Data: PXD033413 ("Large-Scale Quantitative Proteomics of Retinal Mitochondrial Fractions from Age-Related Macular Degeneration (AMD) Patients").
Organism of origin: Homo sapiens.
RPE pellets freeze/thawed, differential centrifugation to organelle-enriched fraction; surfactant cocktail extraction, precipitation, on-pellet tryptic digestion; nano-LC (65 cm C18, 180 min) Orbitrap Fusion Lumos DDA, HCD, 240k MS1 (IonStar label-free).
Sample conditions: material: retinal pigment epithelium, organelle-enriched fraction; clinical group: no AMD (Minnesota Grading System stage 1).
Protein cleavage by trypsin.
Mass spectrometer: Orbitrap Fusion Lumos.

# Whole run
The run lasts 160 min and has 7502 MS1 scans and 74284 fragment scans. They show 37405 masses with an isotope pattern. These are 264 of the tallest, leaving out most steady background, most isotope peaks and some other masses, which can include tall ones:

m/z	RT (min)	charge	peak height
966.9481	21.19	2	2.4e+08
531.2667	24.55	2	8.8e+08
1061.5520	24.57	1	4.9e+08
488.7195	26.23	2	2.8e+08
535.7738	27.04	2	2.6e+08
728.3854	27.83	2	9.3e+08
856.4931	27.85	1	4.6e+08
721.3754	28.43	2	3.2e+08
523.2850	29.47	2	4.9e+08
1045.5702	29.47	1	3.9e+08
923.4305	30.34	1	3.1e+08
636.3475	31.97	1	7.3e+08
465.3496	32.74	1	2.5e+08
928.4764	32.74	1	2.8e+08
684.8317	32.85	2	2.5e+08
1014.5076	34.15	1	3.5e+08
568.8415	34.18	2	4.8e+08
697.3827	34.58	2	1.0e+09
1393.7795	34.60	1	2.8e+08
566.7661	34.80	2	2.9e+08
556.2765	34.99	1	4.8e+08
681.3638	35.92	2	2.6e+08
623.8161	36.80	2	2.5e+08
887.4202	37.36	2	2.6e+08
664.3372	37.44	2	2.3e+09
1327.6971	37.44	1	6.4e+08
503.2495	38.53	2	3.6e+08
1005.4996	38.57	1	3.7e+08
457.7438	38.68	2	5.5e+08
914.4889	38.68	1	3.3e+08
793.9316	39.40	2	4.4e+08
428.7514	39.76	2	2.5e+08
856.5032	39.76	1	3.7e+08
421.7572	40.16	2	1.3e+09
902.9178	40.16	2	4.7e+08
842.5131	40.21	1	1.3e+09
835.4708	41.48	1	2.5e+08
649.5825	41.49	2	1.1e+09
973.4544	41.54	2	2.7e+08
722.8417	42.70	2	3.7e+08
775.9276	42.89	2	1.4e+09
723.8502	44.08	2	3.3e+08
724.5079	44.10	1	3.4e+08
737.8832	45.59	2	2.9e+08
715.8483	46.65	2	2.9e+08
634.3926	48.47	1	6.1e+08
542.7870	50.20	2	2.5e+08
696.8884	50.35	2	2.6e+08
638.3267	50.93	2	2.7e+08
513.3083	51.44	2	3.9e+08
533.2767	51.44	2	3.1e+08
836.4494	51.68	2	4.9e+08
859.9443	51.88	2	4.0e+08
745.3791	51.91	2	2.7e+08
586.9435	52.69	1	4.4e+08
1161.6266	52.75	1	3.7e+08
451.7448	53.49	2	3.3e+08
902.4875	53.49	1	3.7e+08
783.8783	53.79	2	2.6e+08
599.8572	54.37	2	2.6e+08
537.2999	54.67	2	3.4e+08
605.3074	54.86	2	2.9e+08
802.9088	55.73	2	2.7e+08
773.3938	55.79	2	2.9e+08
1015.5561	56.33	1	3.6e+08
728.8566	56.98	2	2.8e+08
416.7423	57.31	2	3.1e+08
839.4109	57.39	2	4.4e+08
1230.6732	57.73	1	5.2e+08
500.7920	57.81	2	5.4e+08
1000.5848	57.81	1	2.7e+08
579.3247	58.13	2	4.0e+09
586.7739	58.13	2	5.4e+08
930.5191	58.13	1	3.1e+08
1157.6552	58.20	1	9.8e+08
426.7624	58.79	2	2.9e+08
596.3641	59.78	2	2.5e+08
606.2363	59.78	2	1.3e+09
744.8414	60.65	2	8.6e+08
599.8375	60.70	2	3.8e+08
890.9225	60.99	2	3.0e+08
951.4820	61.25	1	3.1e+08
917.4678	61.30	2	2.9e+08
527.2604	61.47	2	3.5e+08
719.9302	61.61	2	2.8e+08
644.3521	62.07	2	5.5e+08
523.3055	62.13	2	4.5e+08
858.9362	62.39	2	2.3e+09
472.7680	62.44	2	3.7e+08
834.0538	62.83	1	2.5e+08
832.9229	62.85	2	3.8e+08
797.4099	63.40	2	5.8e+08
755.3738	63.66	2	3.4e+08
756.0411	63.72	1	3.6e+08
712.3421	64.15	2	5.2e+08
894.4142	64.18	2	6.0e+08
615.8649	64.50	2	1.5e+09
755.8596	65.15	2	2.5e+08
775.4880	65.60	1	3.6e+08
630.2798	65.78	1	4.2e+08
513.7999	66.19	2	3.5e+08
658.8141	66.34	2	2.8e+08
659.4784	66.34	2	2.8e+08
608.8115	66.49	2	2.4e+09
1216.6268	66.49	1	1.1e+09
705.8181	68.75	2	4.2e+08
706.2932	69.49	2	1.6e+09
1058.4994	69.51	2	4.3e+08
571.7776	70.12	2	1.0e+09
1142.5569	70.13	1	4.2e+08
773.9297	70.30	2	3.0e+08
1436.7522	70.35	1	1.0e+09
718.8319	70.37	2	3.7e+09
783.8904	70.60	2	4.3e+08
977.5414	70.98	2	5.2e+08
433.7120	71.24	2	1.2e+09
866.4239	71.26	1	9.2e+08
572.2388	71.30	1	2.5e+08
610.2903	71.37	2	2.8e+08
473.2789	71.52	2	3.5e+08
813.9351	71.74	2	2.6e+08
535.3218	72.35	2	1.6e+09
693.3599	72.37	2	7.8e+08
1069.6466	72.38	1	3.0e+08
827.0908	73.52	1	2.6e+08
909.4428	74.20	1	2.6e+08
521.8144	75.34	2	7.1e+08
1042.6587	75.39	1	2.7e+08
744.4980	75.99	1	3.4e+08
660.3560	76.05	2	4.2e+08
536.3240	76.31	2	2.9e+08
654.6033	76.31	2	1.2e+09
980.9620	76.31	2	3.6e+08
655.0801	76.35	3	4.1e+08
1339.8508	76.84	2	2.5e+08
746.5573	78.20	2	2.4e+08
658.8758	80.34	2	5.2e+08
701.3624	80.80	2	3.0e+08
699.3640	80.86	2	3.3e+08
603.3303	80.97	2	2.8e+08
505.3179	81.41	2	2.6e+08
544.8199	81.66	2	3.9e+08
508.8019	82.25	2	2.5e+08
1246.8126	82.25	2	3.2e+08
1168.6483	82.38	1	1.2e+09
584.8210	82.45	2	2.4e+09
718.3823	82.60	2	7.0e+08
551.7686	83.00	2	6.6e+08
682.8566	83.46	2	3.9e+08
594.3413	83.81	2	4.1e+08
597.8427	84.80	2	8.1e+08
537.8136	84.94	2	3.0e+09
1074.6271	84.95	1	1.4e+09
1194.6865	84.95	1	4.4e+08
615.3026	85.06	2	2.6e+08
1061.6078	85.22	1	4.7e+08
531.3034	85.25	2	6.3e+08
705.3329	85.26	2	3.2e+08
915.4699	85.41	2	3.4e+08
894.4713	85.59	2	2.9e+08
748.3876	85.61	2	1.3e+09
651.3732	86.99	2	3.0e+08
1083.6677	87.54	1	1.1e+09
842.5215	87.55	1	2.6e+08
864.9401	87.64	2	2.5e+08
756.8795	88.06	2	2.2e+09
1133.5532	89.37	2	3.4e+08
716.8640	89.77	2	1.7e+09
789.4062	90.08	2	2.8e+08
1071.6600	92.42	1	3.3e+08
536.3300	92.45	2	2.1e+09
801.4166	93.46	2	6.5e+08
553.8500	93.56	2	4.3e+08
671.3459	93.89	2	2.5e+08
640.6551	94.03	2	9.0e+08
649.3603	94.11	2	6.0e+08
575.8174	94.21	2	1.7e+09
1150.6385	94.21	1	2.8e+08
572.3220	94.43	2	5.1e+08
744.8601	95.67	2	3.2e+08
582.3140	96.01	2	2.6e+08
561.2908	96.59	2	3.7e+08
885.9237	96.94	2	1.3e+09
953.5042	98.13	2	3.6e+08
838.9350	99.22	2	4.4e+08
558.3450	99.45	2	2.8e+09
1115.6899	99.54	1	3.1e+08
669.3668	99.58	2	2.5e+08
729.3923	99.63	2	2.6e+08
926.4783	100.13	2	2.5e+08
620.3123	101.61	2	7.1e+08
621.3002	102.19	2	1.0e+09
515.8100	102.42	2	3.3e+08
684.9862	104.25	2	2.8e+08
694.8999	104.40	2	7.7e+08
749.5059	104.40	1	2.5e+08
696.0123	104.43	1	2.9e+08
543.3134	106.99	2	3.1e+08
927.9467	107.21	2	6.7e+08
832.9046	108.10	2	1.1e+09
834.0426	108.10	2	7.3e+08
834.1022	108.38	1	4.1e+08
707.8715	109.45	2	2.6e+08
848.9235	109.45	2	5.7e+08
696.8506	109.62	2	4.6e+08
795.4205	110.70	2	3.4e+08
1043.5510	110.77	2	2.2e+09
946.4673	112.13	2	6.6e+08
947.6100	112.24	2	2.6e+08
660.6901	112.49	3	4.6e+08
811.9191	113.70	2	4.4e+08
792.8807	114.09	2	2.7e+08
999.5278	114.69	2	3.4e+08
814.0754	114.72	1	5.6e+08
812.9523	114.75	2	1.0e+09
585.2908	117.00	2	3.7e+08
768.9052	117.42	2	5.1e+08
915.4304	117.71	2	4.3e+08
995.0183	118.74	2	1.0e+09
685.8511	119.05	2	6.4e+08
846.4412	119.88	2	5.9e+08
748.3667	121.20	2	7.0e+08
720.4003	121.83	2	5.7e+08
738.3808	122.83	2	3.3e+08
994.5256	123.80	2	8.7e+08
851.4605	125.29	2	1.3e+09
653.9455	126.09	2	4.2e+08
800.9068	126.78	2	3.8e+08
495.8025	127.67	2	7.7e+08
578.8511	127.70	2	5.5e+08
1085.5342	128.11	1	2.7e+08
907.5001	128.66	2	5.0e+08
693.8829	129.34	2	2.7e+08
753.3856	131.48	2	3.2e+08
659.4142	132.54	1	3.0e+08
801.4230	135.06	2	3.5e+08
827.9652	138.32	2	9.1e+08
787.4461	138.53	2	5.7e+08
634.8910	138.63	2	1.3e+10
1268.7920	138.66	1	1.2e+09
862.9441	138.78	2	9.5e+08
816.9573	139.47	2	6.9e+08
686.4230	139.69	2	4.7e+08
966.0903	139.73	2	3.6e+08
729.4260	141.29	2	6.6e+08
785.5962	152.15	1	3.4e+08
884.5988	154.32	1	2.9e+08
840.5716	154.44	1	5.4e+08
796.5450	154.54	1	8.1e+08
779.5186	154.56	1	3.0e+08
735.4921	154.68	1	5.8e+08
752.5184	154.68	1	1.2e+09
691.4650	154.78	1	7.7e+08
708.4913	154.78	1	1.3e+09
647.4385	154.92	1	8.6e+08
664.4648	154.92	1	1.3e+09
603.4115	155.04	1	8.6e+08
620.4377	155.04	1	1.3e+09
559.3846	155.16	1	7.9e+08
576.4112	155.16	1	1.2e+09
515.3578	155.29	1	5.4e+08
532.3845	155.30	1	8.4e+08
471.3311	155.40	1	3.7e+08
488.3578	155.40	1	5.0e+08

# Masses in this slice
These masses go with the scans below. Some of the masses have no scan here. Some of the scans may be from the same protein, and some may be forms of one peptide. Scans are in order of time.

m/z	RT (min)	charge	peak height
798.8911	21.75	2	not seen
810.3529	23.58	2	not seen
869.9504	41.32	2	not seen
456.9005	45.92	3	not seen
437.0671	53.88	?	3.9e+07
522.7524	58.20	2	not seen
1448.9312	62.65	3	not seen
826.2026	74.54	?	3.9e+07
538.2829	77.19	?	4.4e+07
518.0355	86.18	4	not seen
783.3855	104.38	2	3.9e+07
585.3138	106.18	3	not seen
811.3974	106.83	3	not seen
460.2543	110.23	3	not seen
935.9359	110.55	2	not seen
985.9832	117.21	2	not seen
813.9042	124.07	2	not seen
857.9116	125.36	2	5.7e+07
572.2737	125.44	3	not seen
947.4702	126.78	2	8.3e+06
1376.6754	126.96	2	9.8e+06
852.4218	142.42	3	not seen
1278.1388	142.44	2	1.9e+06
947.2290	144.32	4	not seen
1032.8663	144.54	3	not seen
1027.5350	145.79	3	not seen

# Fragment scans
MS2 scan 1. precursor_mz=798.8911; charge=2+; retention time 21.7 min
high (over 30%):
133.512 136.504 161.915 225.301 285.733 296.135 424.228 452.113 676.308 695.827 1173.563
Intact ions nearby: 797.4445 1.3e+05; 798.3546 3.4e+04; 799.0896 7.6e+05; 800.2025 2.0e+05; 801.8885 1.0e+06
Suggested sequence: SAHKQETHTMEAVK 60%
Protein: Phenylalanine--tRNA ligase, mitochondrial (FARS2, O95363), if the peptide is right
Fragment matches: 1173.563 is y10 | 296.135 is b3 | 424.228 is b4 | 676.308 is b12++

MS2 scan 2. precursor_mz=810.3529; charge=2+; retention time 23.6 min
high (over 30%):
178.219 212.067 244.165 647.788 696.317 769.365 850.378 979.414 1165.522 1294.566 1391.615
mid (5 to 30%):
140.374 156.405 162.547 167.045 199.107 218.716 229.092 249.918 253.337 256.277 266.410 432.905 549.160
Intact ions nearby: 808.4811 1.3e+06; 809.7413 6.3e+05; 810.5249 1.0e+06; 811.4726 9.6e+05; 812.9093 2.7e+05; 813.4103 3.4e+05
Suggested sequence: NNPESVEENTTEEK 90%
Protein: Serine/threonine-protein kinase 33 (STK33, Q9BYT3)
Fragment matches: 850.378 is y7 | 979.414 is y8 | 1165.522 is y10 | 1294.566 is y11 | 647.788 is y11++ | 1391.615 is y12 | 696.317 is y12++ | 229.092 is b2 | 212.067 is b2-NH3

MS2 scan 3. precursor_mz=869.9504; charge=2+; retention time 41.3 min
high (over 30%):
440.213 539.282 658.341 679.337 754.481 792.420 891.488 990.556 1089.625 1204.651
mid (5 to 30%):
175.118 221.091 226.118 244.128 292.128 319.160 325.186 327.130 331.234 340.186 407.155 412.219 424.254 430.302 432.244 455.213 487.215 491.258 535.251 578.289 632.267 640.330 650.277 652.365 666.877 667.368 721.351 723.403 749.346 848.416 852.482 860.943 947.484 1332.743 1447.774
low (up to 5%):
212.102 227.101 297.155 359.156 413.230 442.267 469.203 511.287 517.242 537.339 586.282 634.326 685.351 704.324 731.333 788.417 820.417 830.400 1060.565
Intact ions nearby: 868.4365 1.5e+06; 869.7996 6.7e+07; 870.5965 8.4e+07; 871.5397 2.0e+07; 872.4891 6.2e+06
Suggested sequence: YGADKDVVVLTSSQTR 99%
Protein: Retinol-binding protein 3 (RBP3, P10745)
Fragment matches: 175.118 is y1 | 491.258 is y4 | 578.289 is y5 | 679.337 is y6 | 792.420 is y7 | 891.488 is y8 | 990.556 is y9 | 1089.625 is y10 | 1204.651 is y11 | 1332.743 is y12 | 666.877 is y12++ | 1447.774 is y13 | 788.417 is y15++ | 221.091 is b2 | 292.128 is b3 | 407.155 is b4 | 535.251 is b5 | 650.277 is b6 | 749.346 is b7 | 848.416 is b8 | 947.484 is b9 | 1060.565 is b10 | 517.242 is b5-H2O | 632.267 is b6-H2O | 731.333 is b7-H2O | 830.400 is b8-H2O | 721.351 is a7 | 820.417 is a8 | 860.943 is precursor-H2O++ | 244.128 is internal DK | 359.156 is internal DKD | 442.267 is internal KDVV

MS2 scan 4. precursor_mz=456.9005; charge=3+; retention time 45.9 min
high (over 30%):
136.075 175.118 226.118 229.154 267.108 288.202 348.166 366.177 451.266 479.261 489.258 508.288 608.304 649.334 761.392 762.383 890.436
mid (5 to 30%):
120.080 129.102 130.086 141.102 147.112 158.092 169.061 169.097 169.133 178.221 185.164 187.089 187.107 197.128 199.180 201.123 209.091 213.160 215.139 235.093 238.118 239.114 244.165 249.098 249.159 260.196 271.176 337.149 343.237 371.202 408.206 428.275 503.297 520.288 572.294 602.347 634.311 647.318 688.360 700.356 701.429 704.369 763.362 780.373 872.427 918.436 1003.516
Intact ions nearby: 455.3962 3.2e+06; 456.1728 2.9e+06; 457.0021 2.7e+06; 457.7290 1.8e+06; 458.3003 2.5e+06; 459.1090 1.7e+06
Suggested sequence: HEVLEGN[Ammonia-loss]VGYLR 75%
Protein: Retinol-binding protein 3 (RBP3, P10745), if the peptide is right
Fragment matches: 175.118 is y1 | 288.202 is y2 | 451.266 is y3 | 508.288 is y4 | 704.369 is y6 | 761.392 is y7 | 890.436 is y8 | 1003.516 is y9 | 267.108 is b2 | 366.177 is b3 | 479.261 is b4 | 608.304 is b5 | 918.436 is b9 | 158.092 is y1-NH3 | 271.176 is y2-NH3 | 872.427 is y8-H2O | 249.098 is b2-H2O | 348.166 is b3-H2O | 647.318 is b6-H2O | 239.114 is a2 | 185.164 is internal VL-CO | 213.160 is internal VL | 136.075 is Imm-Y

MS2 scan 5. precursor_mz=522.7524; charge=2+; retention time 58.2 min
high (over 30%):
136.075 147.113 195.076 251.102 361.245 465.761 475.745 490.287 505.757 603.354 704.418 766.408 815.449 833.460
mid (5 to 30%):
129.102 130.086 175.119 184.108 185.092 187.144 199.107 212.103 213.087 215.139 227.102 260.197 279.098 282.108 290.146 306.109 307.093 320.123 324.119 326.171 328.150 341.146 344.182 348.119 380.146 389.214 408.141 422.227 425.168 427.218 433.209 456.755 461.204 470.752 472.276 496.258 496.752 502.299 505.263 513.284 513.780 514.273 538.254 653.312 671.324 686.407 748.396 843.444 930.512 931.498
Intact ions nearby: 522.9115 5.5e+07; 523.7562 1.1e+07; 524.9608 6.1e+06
Suggested sequence: DYYTLVDR 99%
Protein: Retinol-binding protein 3 (RBP3, P10745)
Fragment matches: 175.119 is y1 | 290.146 is y2 | 389.214 is y3 | 502.299 is y4 | 766.408 is y6 | 279.098 is b2 | 748.396 is y6-H2O | 251.102 is a2 | 136.075 is Imm-Y

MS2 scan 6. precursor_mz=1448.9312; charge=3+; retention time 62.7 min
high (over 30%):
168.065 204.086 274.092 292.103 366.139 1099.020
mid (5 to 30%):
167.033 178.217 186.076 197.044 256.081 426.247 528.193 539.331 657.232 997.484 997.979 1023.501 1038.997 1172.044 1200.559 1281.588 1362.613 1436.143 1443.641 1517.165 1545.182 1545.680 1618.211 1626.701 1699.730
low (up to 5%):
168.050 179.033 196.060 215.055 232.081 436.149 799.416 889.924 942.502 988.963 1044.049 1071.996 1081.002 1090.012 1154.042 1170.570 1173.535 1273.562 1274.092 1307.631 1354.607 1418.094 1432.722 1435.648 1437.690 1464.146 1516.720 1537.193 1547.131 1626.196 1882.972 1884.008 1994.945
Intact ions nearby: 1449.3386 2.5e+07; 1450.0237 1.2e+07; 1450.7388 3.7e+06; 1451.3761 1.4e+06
Suggested sequence: TN[Glycan:HexNAc4Hex5Fuc1NeuAc2]ITQEHFSHMELPGPR 90%
Protein: Retinol-binding protein 3 (RBP3, P10745)
Fragment matches: 426.247 is y4 | 539.331 is y5 | 799.416 is y7 | 1023.501 is y9 | 1170.570 is y10 | 1307.631 is y11 | 889.924 is y15++ | 168.065 is ox HexNAc-2H2O | 186.076 is ox HexNAc-H2O | 204.086 is ox HexNAc | 274.092 is ox NeuAc-H2O | 292.103 is ox NeuAc | 366.139 is ox HexHexNAc | 528.193 is ox Hex2HexNAc | 657.232 is ox HexHexNAcNeuAc | 997.484 is Y0++ | 1099.020 is Y1++ | 1172.044 is Y1+Fuc++ | 1200.559 is Y2++ | 1281.588 is Y3++ | 1362.613 is Y4++ | 1443.641 is Y5++ | 997.979 is Y0++ iso1

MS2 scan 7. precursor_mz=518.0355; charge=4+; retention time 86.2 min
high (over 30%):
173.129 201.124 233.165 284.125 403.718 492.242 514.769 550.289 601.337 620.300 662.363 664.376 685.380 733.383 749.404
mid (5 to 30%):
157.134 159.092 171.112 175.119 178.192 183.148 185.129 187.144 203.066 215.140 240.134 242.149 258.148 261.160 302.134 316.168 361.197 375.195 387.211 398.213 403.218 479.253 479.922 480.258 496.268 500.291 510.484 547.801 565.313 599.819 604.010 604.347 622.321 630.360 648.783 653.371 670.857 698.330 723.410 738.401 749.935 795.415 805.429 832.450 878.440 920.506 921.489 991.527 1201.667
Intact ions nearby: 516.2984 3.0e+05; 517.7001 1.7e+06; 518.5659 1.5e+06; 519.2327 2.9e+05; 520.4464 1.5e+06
Suggested sequence: HIHQALQEAAVQLLGVEGR 90%
Protein: Phenylalanine--tRNA ligase, mitochondrial (FARS2, O95363)
Fragment matches: 175.119 is y1 | 630.360 is y6 | 685.380 is y13++ | 479.253 is b8++ | 514.769 is b9++ | 550.289 is b10++ | 599.819 is b11++ | 832.450 is y16-H2O++

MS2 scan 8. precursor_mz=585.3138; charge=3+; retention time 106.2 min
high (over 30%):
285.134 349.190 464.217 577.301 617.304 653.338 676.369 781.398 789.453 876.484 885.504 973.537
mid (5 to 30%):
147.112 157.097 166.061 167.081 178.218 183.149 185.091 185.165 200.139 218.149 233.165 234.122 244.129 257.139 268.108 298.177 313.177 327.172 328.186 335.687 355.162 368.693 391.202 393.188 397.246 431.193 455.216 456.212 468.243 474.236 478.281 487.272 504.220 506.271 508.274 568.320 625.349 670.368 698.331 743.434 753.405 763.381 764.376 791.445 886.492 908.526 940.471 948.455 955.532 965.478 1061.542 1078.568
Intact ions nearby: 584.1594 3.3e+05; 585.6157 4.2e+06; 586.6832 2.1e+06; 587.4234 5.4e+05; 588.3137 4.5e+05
Suggested sequence: GPTHLFQPSLVLDMAK 99%
Protein: Retinol-binding protein 3 (RBP3, P10745)
Fragment matches: 147.112 is y1 | 218.149 is y2 | 349.190 is y3 | 464.217 is y4 | 577.301 is y5 | 676.369 is y6 | 789.453 is y7 | 876.484 is y8 | 973.537 is y9 | 487.272 is y9++ | 393.188 is b4 | 506.271 is b5 | 653.338 is b6 | 327.172 is b6++ | 781.398 is b7 | 391.202 is b7++ | 965.478 is b9 | 1078.568 is b10 | 200.139 is y2-H2O | 955.532 is y9-H2O | 763.381 is b7-H2O | 764.376 is b7-NH3 | 948.455 is b9-NH3 | 474.236 is b9-H2O++ | 1061.542 is b10-NH3 | 625.349 is a6 | 753.405 is a7 | 157.097 is internal PS-CO | 167.081 is internal PS-H2O | 185.091 is internal PS | 298.177 is internal PSL | 328.186 is internal VLD | 397.246 is internal PSLV | 431.193 is internal LDMA

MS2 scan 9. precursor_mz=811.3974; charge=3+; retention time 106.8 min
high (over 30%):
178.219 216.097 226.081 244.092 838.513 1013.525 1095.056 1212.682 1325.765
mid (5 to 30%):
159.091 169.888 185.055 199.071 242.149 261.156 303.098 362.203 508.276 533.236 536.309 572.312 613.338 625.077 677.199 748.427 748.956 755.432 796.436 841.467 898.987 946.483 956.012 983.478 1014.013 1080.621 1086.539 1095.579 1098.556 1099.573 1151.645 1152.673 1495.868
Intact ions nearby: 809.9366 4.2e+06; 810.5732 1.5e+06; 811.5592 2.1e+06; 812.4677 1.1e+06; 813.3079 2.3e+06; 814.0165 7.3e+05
Suggested sequence: NEYDDNGEGIILFRPSHLTNK 99%
Protein: Protein disulfide-isomerase A3 (PDIA3, P30101)
Fragment matches: 261.156 is y2 | 362.203 is y3 | 796.436 is y7 | 1212.682 is y10 | 1325.765 is y11 | 1495.868 is y13 | 748.427 is y13++ | 841.467 is y15++ | 956.012 is y17++ | 1013.525 is y18++ | 1095.056 is y19++ | 244.092 is b2 | 1086.539 is b19++ | 226.081 is b2-H2O | 216.097 is a2

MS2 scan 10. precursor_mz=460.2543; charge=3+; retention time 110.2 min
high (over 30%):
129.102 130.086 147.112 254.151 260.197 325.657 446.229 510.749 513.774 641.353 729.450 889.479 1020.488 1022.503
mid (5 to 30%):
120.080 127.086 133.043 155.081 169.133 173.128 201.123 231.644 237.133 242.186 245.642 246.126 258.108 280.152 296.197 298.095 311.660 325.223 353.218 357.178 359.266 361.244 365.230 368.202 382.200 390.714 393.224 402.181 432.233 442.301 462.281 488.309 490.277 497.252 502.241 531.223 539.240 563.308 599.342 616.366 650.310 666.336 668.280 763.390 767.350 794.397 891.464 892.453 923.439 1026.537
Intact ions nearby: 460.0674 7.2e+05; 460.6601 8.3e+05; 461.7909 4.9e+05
Suggested sequence: PGVVHC[Carbamidomethyl]LQEVLK 99%
Protein: Retinol-binding protein 3 (RBP3, P10745)
Fragment matches: 147.112 is y1 | 260.197 is y2 | 359.266 is y3 | 488.309 is y4 | 616.366 is y5 | 729.450 is y6 | 365.230 is y6++ | 889.479 is y7 | 1026.537 is y8 | 513.774 is y8++ | 563.308 is y9++ | 641.353 is y11++ | 155.081 is b2 | 254.151 is b3 | 353.218 is b4 | 490.277 is b5 | 245.642 is b5++ | 650.310 is b6 | 325.657 is b6++ | 763.390 is b7 | 382.200 is b7++ | 446.229 is b8++ | 1020.488 is b9 | 510.749 is b9++ | 129.102 is y1-H2O | 130.086 is y1-NH3 | 242.186 is y2-H2O | 599.342 is y5-NH3 | 502.241 is b9-NH3++ | 127.086 is a2 | 325.223 is a4 | 462.281 is a5 | 237.133 is internal VH | 258.108 is internal QE | 298.095 is internal HC[Carbamidomethyl] | 357.178 is internal QEV | 393.224 is internal GVVH | 402.181 is internal C[Carbamidomethyl]LQ | 531.223 is internal C[Carbamidomethyl]LQE | 539.240 is internal HC[Carbamidomethyl]LQ | 133.043 is Imm-C(cam)

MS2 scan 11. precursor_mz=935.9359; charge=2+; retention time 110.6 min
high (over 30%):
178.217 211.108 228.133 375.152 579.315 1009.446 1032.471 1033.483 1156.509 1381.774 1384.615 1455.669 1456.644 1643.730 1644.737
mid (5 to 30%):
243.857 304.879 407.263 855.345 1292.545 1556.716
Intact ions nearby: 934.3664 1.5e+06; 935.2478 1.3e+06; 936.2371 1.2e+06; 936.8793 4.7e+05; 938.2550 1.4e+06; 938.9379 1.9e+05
Suggested sequence: VQSTADIFGDEEGDLFK 99%
Protein: WASH complex subunit 2C (WASHC2C, Q9Y4E1) (or a close relative)
Fragment matches: 407.263 is y3 | 579.315 is y5 | 1009.446 is y9 | 1156.509 is y10 | 1384.615 is y12 | 1455.669 is y13 | 1556.716 is y14 | 1643.730 is y15 | 228.133 is b2 | 1292.545 is b12 | 211.108 is b2-NH3 | 375.152 is internal STAD | 1644.737 is y15 iso1

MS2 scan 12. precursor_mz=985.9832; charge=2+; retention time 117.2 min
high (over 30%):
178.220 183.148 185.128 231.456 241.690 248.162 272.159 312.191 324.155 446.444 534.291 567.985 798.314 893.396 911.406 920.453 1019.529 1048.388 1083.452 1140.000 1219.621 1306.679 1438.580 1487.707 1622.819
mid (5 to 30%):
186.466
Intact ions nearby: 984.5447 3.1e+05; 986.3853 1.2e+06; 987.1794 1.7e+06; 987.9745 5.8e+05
Suggested sequence: LASMDFSTVVSEEDLVTK 90%
Protein: Retinol-binding protein 3 (RBP3, P10745)
Fragment matches: 248.162 is y2 | 920.453 is y8 | 1019.529 is y9 | 1219.621 is y11 | 1306.679 is y12 | 185.128 is b2 | 272.159 is b3

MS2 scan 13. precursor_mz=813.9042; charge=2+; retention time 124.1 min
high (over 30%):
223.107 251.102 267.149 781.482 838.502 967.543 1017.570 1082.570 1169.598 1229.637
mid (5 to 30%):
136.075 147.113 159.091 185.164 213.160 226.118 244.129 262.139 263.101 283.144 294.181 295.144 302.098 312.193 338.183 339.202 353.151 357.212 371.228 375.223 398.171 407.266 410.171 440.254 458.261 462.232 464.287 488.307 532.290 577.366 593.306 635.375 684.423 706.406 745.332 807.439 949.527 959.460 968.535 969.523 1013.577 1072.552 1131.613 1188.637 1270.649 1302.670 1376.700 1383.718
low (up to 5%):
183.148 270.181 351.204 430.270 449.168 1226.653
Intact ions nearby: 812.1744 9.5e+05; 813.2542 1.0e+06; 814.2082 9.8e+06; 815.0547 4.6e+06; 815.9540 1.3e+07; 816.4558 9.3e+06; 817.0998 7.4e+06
Suggested sequence: SYFFDEGPPVLLDK 99%
Protein: Retinol-binding protein 3 (RBP3, P10745)
Fragment matches: 147.113 is y1 | 262.139 is y2 | 375.223 is y3 | 488.307 is y4 | 684.423 is y6 | 781.482 is y7 | 838.502 is y8 | 967.543 is y9 | 1082.570 is y10 | 1229.637 is y11 | 1376.700 is y12 | 251.102 is b2 | 398.171 is b3 | 244.129 is y2-H2O | 357.212 is y3-H2O | 949.527 is y9-H2O | 223.107 is a2 | 185.164 is internal VL-CO | 213.160 is internal VL | 263.101 is internal FD | 267.149 is internal FF-CO | 294.181 is internal PPV | 295.144 is internal FF | 302.098 is internal DEG | 351.204 is internal GPPV | 407.266 is internal PPVL | 410.171 is internal FFD | 449.168 is internal FDEG | 635.375 is internal PPVLLD | 136.075 is Imm-Y

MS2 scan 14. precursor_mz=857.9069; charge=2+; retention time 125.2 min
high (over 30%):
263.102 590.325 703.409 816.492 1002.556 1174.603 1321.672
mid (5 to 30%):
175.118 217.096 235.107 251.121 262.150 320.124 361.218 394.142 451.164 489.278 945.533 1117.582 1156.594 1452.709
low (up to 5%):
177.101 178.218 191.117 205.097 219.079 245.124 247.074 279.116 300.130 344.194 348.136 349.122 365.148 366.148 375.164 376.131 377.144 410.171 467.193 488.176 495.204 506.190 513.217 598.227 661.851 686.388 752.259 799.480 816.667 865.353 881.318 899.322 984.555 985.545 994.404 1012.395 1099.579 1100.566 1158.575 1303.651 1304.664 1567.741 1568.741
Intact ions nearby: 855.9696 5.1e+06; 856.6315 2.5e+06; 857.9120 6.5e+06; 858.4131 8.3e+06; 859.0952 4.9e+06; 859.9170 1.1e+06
Suggested sequence: FDMFGDGELLTQVSR 99%
Protein: Retinol-binding protein 3 (RBP3, P10745)
Fragment matches: 175.118 is y1 | 262.150 is y2 | 361.218 is y3 | 489.278 is y4 | 590.325 is y5 | 703.409 is y6 | 816.492 is y7 | 945.533 is y8 | 1002.556 is y9 | 1117.582 is y10 | 1174.603 is y11 | 1321.672 is y12 | 1452.709 is y13 | 1567.741 is y14 | 263.102 is b2 | 394.142 is b3 | 598.227 is b5 | 899.322 is b8 | 245.124 is y2-NH3 | 344.194 is y3-NH3 | 686.388 is y6-NH3 | 1099.579 is y10-H2O | 1100.566 is y10-NH3 | 1156.594 is y11-H2O | 1303.651 is y12-H2O | 376.131 is b3-H2O | 881.318 is b8-H2O | 994.404 is b9-H2O | 235.107 is a2 | 366.148 is a3 | 177.101 is internal FG-CO | 205.097 is internal FG | 219.079 is internal DM-CO | 247.074 is internal DM | 251.121 is internal MF-CO | 279.116 is internal MF | 320.124 is internal FGD | 377.144 is internal FGDG | 451.164 is internal DMFG | 1304.664 is y12-H2O iso1 | 1568.741 is y14 iso1

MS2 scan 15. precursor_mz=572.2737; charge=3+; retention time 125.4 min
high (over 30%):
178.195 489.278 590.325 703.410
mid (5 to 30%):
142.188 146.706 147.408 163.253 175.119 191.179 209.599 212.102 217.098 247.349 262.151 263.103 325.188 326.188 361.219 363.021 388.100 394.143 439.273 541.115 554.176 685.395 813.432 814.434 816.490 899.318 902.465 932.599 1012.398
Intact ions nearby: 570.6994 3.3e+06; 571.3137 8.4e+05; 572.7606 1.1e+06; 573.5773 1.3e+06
The same neutral mass as scan 14, in a different charge state and at about the same time. The peaks in common include scan 14's b8, y1, y2, y3, y4, y5, y6 and y7.
Suggested sequence: FDMFGDGELLTQVSR 99%
Protein: Retinol-binding protein 3 (RBP3, P10745)
Fragment matches: 175.119 is y1 | 262.151 is y2 | 361.219 is y3 | 489.278 is y4 | 590.325 is y5 | 703.410 is y6 | 816.490 is y7 | 263.103 is b2 | 394.143 is b3 | 899.318 is b8 | 1012.398 is b9 | 685.395 is y6-H2O

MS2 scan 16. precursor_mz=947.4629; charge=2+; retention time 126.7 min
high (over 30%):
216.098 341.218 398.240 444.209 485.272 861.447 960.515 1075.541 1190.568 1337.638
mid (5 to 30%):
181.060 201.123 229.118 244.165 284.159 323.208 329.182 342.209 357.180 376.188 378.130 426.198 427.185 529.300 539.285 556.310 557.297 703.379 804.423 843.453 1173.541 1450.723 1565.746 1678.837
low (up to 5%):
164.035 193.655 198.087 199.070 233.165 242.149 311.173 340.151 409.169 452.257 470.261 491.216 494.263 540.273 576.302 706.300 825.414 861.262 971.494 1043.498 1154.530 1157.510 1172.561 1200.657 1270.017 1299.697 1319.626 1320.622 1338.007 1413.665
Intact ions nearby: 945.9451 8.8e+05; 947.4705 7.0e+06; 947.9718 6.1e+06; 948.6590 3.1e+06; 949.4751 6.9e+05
Suggested sequence: SQLDLFDDVGTFASGPPK 99%
Protein: ADP-ribosylation factor GTPase-activating protein 2 (ARFGAP2, Q8N6H7)
Fragment matches: 244.165 is y2 | 341.218 is y3 | 398.240 is y4 | 485.272 is y5 | 556.310 is y6 | 703.379 is y7 | 804.423 is y8 | 861.447 is y9 | 960.515 is y10 | 1075.541 is y11 | 1190.568 is y12 | 1337.638 is y13 | 1450.723 is y14 | 1565.746 is y15 | 1678.837 is y16 | 216.098 is b2 | 329.182 is b3 | 444.209 is b4 | 557.297 is b5 | 323.208 is y3-H2O | 1172.561 is y12-H2O | 1319.626 is y13-H2O | 198.087 is b2-H2O | 199.070 is b2-NH3 | 311.173 is b3-H2O | 426.198 is b4-H2O | 427.185 is b4-NH3 | 539.285 is b5-H2O | 1173.541 is b11-H2O | 1320.622 is b12-H2O | 529.300 is a5 | 201.123 is internal LD-CO | 229.118 is internal LD | 242.149 is internal QL | 357.180 is internal QLD | 376.188 is internal DLF | 378.130 is internal FDD | 470.261 is internal QLDL | 491.216 is internal DLFD

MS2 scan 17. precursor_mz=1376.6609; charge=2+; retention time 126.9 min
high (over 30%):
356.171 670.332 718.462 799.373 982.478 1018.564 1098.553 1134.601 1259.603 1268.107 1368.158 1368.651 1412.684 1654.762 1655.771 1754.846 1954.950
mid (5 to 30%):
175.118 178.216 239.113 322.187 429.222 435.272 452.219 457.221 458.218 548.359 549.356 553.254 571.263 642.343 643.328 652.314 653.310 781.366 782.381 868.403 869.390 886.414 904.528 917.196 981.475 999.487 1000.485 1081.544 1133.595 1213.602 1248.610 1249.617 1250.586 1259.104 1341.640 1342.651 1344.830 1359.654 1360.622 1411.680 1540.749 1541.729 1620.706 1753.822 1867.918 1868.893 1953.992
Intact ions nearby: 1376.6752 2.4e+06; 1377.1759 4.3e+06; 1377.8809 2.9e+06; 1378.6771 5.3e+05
Suggested sequence: FAHTNVESLVNEYDDNGEGIILFR 99%
Protein: Protein disulfide-isomerase A3 (PDIA3, P30101)
Fragment matches: 175.118 is y1 | 322.187 is y2 | 435.272 is y3 | 548.359 is y4 | 718.462 is y6 | 904.528 is y8 | 1018.564 is y9 | 1133.595 is y10 | 1248.610 is y11 | 1411.680 is y12 | 1540.749 is y13 | 1654.762 is y14 | 1753.822 is y15 | 1953.992 is y17 | 356.171 is b3 | 457.221 is b4 | 571.263 is b5 | 670.332 is b6 | 799.373 is b7 | 886.414 is b8 | 999.487 is b9 | 1098.553 is b10 | 1341.640 is b12 | 1259.104 is y22-NH3++ | 553.254 is b5-H2O | 652.314 is b6-H2O | 653.310 is b6-NH3 | 781.366 is b7-H2O | 868.403 is b8-H2O | 869.390 is b8-NH3 | 981.475 is b9-H2O | 982.478 is b9-NH3 | 1081.544 is b10-NH3 | 429.222 is a4 | 1368.158 is precursor-NH3++ | 239.113 is internal HT | 1134.601 is y10 iso1 | 1249.617 is y11 iso1 | 1259.603 is y22-NH3++ iso1 | 1342.651 is b12 iso1 | 1368.651 is precursor-NH3++ iso1 | 1412.684 is y12 iso1

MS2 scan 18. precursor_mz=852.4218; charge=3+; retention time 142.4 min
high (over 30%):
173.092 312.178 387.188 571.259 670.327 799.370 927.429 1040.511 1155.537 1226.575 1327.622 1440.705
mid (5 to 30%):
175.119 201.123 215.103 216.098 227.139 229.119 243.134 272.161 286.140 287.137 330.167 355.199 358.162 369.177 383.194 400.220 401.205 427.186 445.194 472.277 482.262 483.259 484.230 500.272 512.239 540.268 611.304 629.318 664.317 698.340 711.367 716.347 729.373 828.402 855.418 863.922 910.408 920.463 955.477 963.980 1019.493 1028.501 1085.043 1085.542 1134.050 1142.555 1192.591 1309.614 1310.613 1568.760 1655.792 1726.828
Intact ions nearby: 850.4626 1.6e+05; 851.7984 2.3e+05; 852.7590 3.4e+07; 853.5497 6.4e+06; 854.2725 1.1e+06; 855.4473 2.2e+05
Suggested sequence: TAVDLESLASQLTADLQEVSGDHR 99%
Protein: Retinol-binding protein 3 (RBP3, P10745)
Fragment matches: 175.119 is y1 | 312.178 is y2 | 484.230 is y4 | 571.259 is y5 | 670.327 is y6 | 799.370 is y7 | 927.429 is y8 | 1040.511 is y9 | 1155.537 is y10 | 1226.575 is y11 | 1327.622 is y12 | 664.317 is y12++ | 1440.705 is y13 | 1568.760 is y14 | 1655.792 is y15 | 828.402 is y15++ | 1726.828 is y16 | 863.922 is y16++ | 920.463 is y17++ | 963.980 is y18++ | 1028.501 is y19++ | 1085.043 is y20++ | 1142.555 is y21++ | 173.092 is b2 | 272.161 is b3 | 387.188 is b4 | 500.272 is b5 | 629.318 is b6 | 716.347 is b7 | 910.408 is y8-NH3 | 1309.614 is y12-H2O | 1019.493 is y19-H2O++ | 1134.050 is y21-NH3++ | 369.177 is b4-H2O | 482.262 is b5-H2O | 611.304 is b6-H2O | 698.340 is b7-H2O | 472.277 is a5 | 201.123 is internal SL | 215.103 is internal VD | 216.098 is internal SQ | 229.119 is internal DL | 243.134 is internal LE | 286.140 is internal AVD | 287.137 is internal ASQ | 330.167 is internal LES | 358.162 is internal DLE | 400.220 is internal LASQ | 401.205 is internal ESLA | 445.194 is internal DLES | 1085.542 is y20++ iso1 | 1310.613 is y12-H2O iso1

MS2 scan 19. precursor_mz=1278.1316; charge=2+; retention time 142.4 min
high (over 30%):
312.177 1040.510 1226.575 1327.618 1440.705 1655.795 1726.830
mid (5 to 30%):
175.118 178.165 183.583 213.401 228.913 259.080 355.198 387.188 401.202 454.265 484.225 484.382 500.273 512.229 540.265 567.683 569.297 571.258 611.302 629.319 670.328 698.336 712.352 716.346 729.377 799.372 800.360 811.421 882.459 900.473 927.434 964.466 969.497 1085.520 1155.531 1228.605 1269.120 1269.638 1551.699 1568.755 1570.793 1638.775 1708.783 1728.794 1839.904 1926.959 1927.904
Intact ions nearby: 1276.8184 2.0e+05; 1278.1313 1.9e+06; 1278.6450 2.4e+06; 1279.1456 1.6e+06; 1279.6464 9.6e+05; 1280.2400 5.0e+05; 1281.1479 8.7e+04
The same neutral mass as scan 18, at another charge and at about the same time. Recurring here: that scan's y9, y10, y11, y12, y13, y14, y15 and y16.
Suggested sequence: TAVDLESLASQLTADLQEVSGDHR 99%
Protein: Retinol-binding protein 3 (RBP3, P10745)
Fragment matches: 175.118 is y1 | 312.177 is y2 | 484.225 is y4 | 571.258 is y5 | 670.328 is y6 | 799.372 is y7 | 927.434 is y8 | 1040.510 is y9 | 1155.531 is y10 | 1226.575 is y11 | 1327.618 is y12 | 1440.705 is y13 | 1568.755 is y14 | 1655.795 is y15 | 1726.830 is y16 | 1839.904 is y17 | 1926.959 is y18 | 387.188 is b4 | 500.273 is b5 | 629.319 is b6 | 716.346 is b7 | 900.473 is b9 | 712.352 is y13-NH3++ | 1638.775 is y15-NH3 | 611.302 is b6-H2O | 698.336 is b7-H2O | 811.421 is b8-H2O | 882.459 is b9-H2O | 969.497 is b10-H2O | 1269.120 is precursor-H2O++ | 1269.638 is precursor-NH3++ | 401.202 is internal ESLA

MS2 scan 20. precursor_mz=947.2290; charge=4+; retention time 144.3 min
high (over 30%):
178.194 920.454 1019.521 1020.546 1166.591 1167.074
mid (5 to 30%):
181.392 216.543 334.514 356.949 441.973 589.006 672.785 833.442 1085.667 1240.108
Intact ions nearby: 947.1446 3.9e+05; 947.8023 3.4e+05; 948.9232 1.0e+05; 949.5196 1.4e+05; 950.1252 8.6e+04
Suggested sequence: DYYTLVDRVPTLLQHLASMDFSTVVSEEDLVTK selected as M+1 60%
Protein: Retinol-binding protein 3 (RBP3, P10745), if the peptide is right
Fragment matches: 833.442 is y7 | 920.454 is y8 | 1019.521 is y9 | 1166.591 is b20++ | 1240.108 is b21++

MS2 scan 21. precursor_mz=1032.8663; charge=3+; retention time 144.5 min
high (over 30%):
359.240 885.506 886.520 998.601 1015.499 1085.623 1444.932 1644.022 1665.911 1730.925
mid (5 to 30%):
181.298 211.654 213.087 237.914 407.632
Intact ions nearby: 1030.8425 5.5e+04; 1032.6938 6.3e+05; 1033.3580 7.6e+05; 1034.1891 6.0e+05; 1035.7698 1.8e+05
Suggested sequence: AWDLAGVEPDITVPM[Oxidation]SEALSIAQDIVALR 60%
Protein: Retinol-binding protein 3 (RBP3, P10745), if the peptide is right
Fragment matches: 359.240 is y3 | 885.506 is y8 | 998.601 is y9 | 1085.623 is y10 | 1665.911 is y16-CH4SO | 213.087 is internal PD

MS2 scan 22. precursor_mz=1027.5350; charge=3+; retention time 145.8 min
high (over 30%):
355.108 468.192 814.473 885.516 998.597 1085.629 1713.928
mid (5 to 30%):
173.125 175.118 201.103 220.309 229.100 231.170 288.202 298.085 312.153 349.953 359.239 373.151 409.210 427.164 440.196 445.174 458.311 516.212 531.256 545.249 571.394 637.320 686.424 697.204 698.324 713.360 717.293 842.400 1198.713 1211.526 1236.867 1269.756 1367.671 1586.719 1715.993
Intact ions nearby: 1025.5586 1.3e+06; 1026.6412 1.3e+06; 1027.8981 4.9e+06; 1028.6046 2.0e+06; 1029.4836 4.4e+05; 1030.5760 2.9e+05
Suggested sequence: AWDLAGVEPDITVPMSEALSIAQDIVALR 99%
Protein: Retinol-binding protein 3 (RBP3, P10745)
Fragment matches: 175.118 is y1 | 288.202 is y2 | 359.239 is y3 | 458.311 is y4 | 571.394 is y5 | 686.424 is y6 | 814.473 is y7 | 885.516 is y8 | 998.597 is y9 | 1085.629 is y10 | 1198.713 is y11 | 1269.756 is y12 | 1713.928 is y16 | 373.151 is b3 | 713.360 is b7 | 842.400 is b8 | 1367.671 is b13 | 201.103 is internal PM-CO | 229.100 is internal PM | 445.174 is internal PMSE | 516.212 is internal PMSEA

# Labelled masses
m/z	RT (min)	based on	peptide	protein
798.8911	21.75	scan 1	SAHKQETHTMEAVK (uncertain)	FARS2, if the peptide is right
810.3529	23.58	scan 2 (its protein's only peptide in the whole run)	NNPESVEENTTEEK	STK33 (rests on one peptide)
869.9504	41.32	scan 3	YGADKDVVVLTSSQTR	RBP3
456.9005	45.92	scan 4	HEVLEGN[Ammonia-loss]VGYLR (uncertain)	RBP3, if the peptide is right
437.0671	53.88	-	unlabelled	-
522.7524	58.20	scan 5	DYYTLVDR	RBP3
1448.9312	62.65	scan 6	TN[Glycan:HexNAc4Hex5Fuc1NeuAc2]ITQEHFSHMELPGPR	RBP3
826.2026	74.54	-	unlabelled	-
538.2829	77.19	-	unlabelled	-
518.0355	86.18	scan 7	HIHQALQEAAVQLLGVEGR	FARS2
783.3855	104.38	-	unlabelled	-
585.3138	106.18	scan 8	GPTHLFQPSLVLDMAK	RBP3
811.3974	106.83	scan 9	NEYDDNGEGIILFRPSHLTNK	PDIA3
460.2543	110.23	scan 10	PGVVHC[Carbamidomethyl]LQEVLK	RBP3
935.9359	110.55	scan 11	VQSTADIFGDEEGDLFK	WASHC2C (or a close relative)
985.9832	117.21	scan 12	LASMDFSTVVSEEDLVTK	RBP3
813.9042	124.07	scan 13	SYFFDEGPPVLLDK	RBP3
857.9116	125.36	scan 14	FDMFGDGELLTQVSR	RBP3
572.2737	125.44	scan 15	FDMFGDGELLTQVSR	RBP3
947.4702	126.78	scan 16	SQLDLFDDVGTFASGPPK	ARFGAP2
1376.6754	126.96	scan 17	FAHTNVESLVNEYDDNGEGIILFR	PDIA3
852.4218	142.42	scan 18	TAVDLESLASQLTADLQEVSGDHR	RBP3
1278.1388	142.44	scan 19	TAVDLESLASQLTADLQEVSGDHR	RBP3
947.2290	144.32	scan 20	DYYTLVDRVPTLLQHLASMDFSTVVSEEDLVTK selected as M+1 (uncertain)	RBP3, if the peptide is right
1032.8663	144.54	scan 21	AWDLAGVEPDITVPM[Oxidation]SEALSIAQDIVALR (uncertain)	RBP3, if the peptide is right
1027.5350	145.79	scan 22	AWDLAGVEPDITVPMSEALSIAQDIVALR	RBP3

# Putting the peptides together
- Scans 3, 5, 6, 8, 10, 12, 13, 14, 15, 18, 19 and 22: 10 peptides of Retinol-binding protein 3 (RBP3, P10745). These scans cover residues 18-33, 221-236, 327-346, 354-371, 514-530, 675-698, 906-934, 1047-1061 and 1097-1110 of its 1247 residues. Scans 4, 20 and 21 may belong here too.
- Scans 9 and 17: 2 peptides of Protein disulfide-isomerase A3 (PDIA3, P30101). These scans cover residues 184-214 of its 505 residues.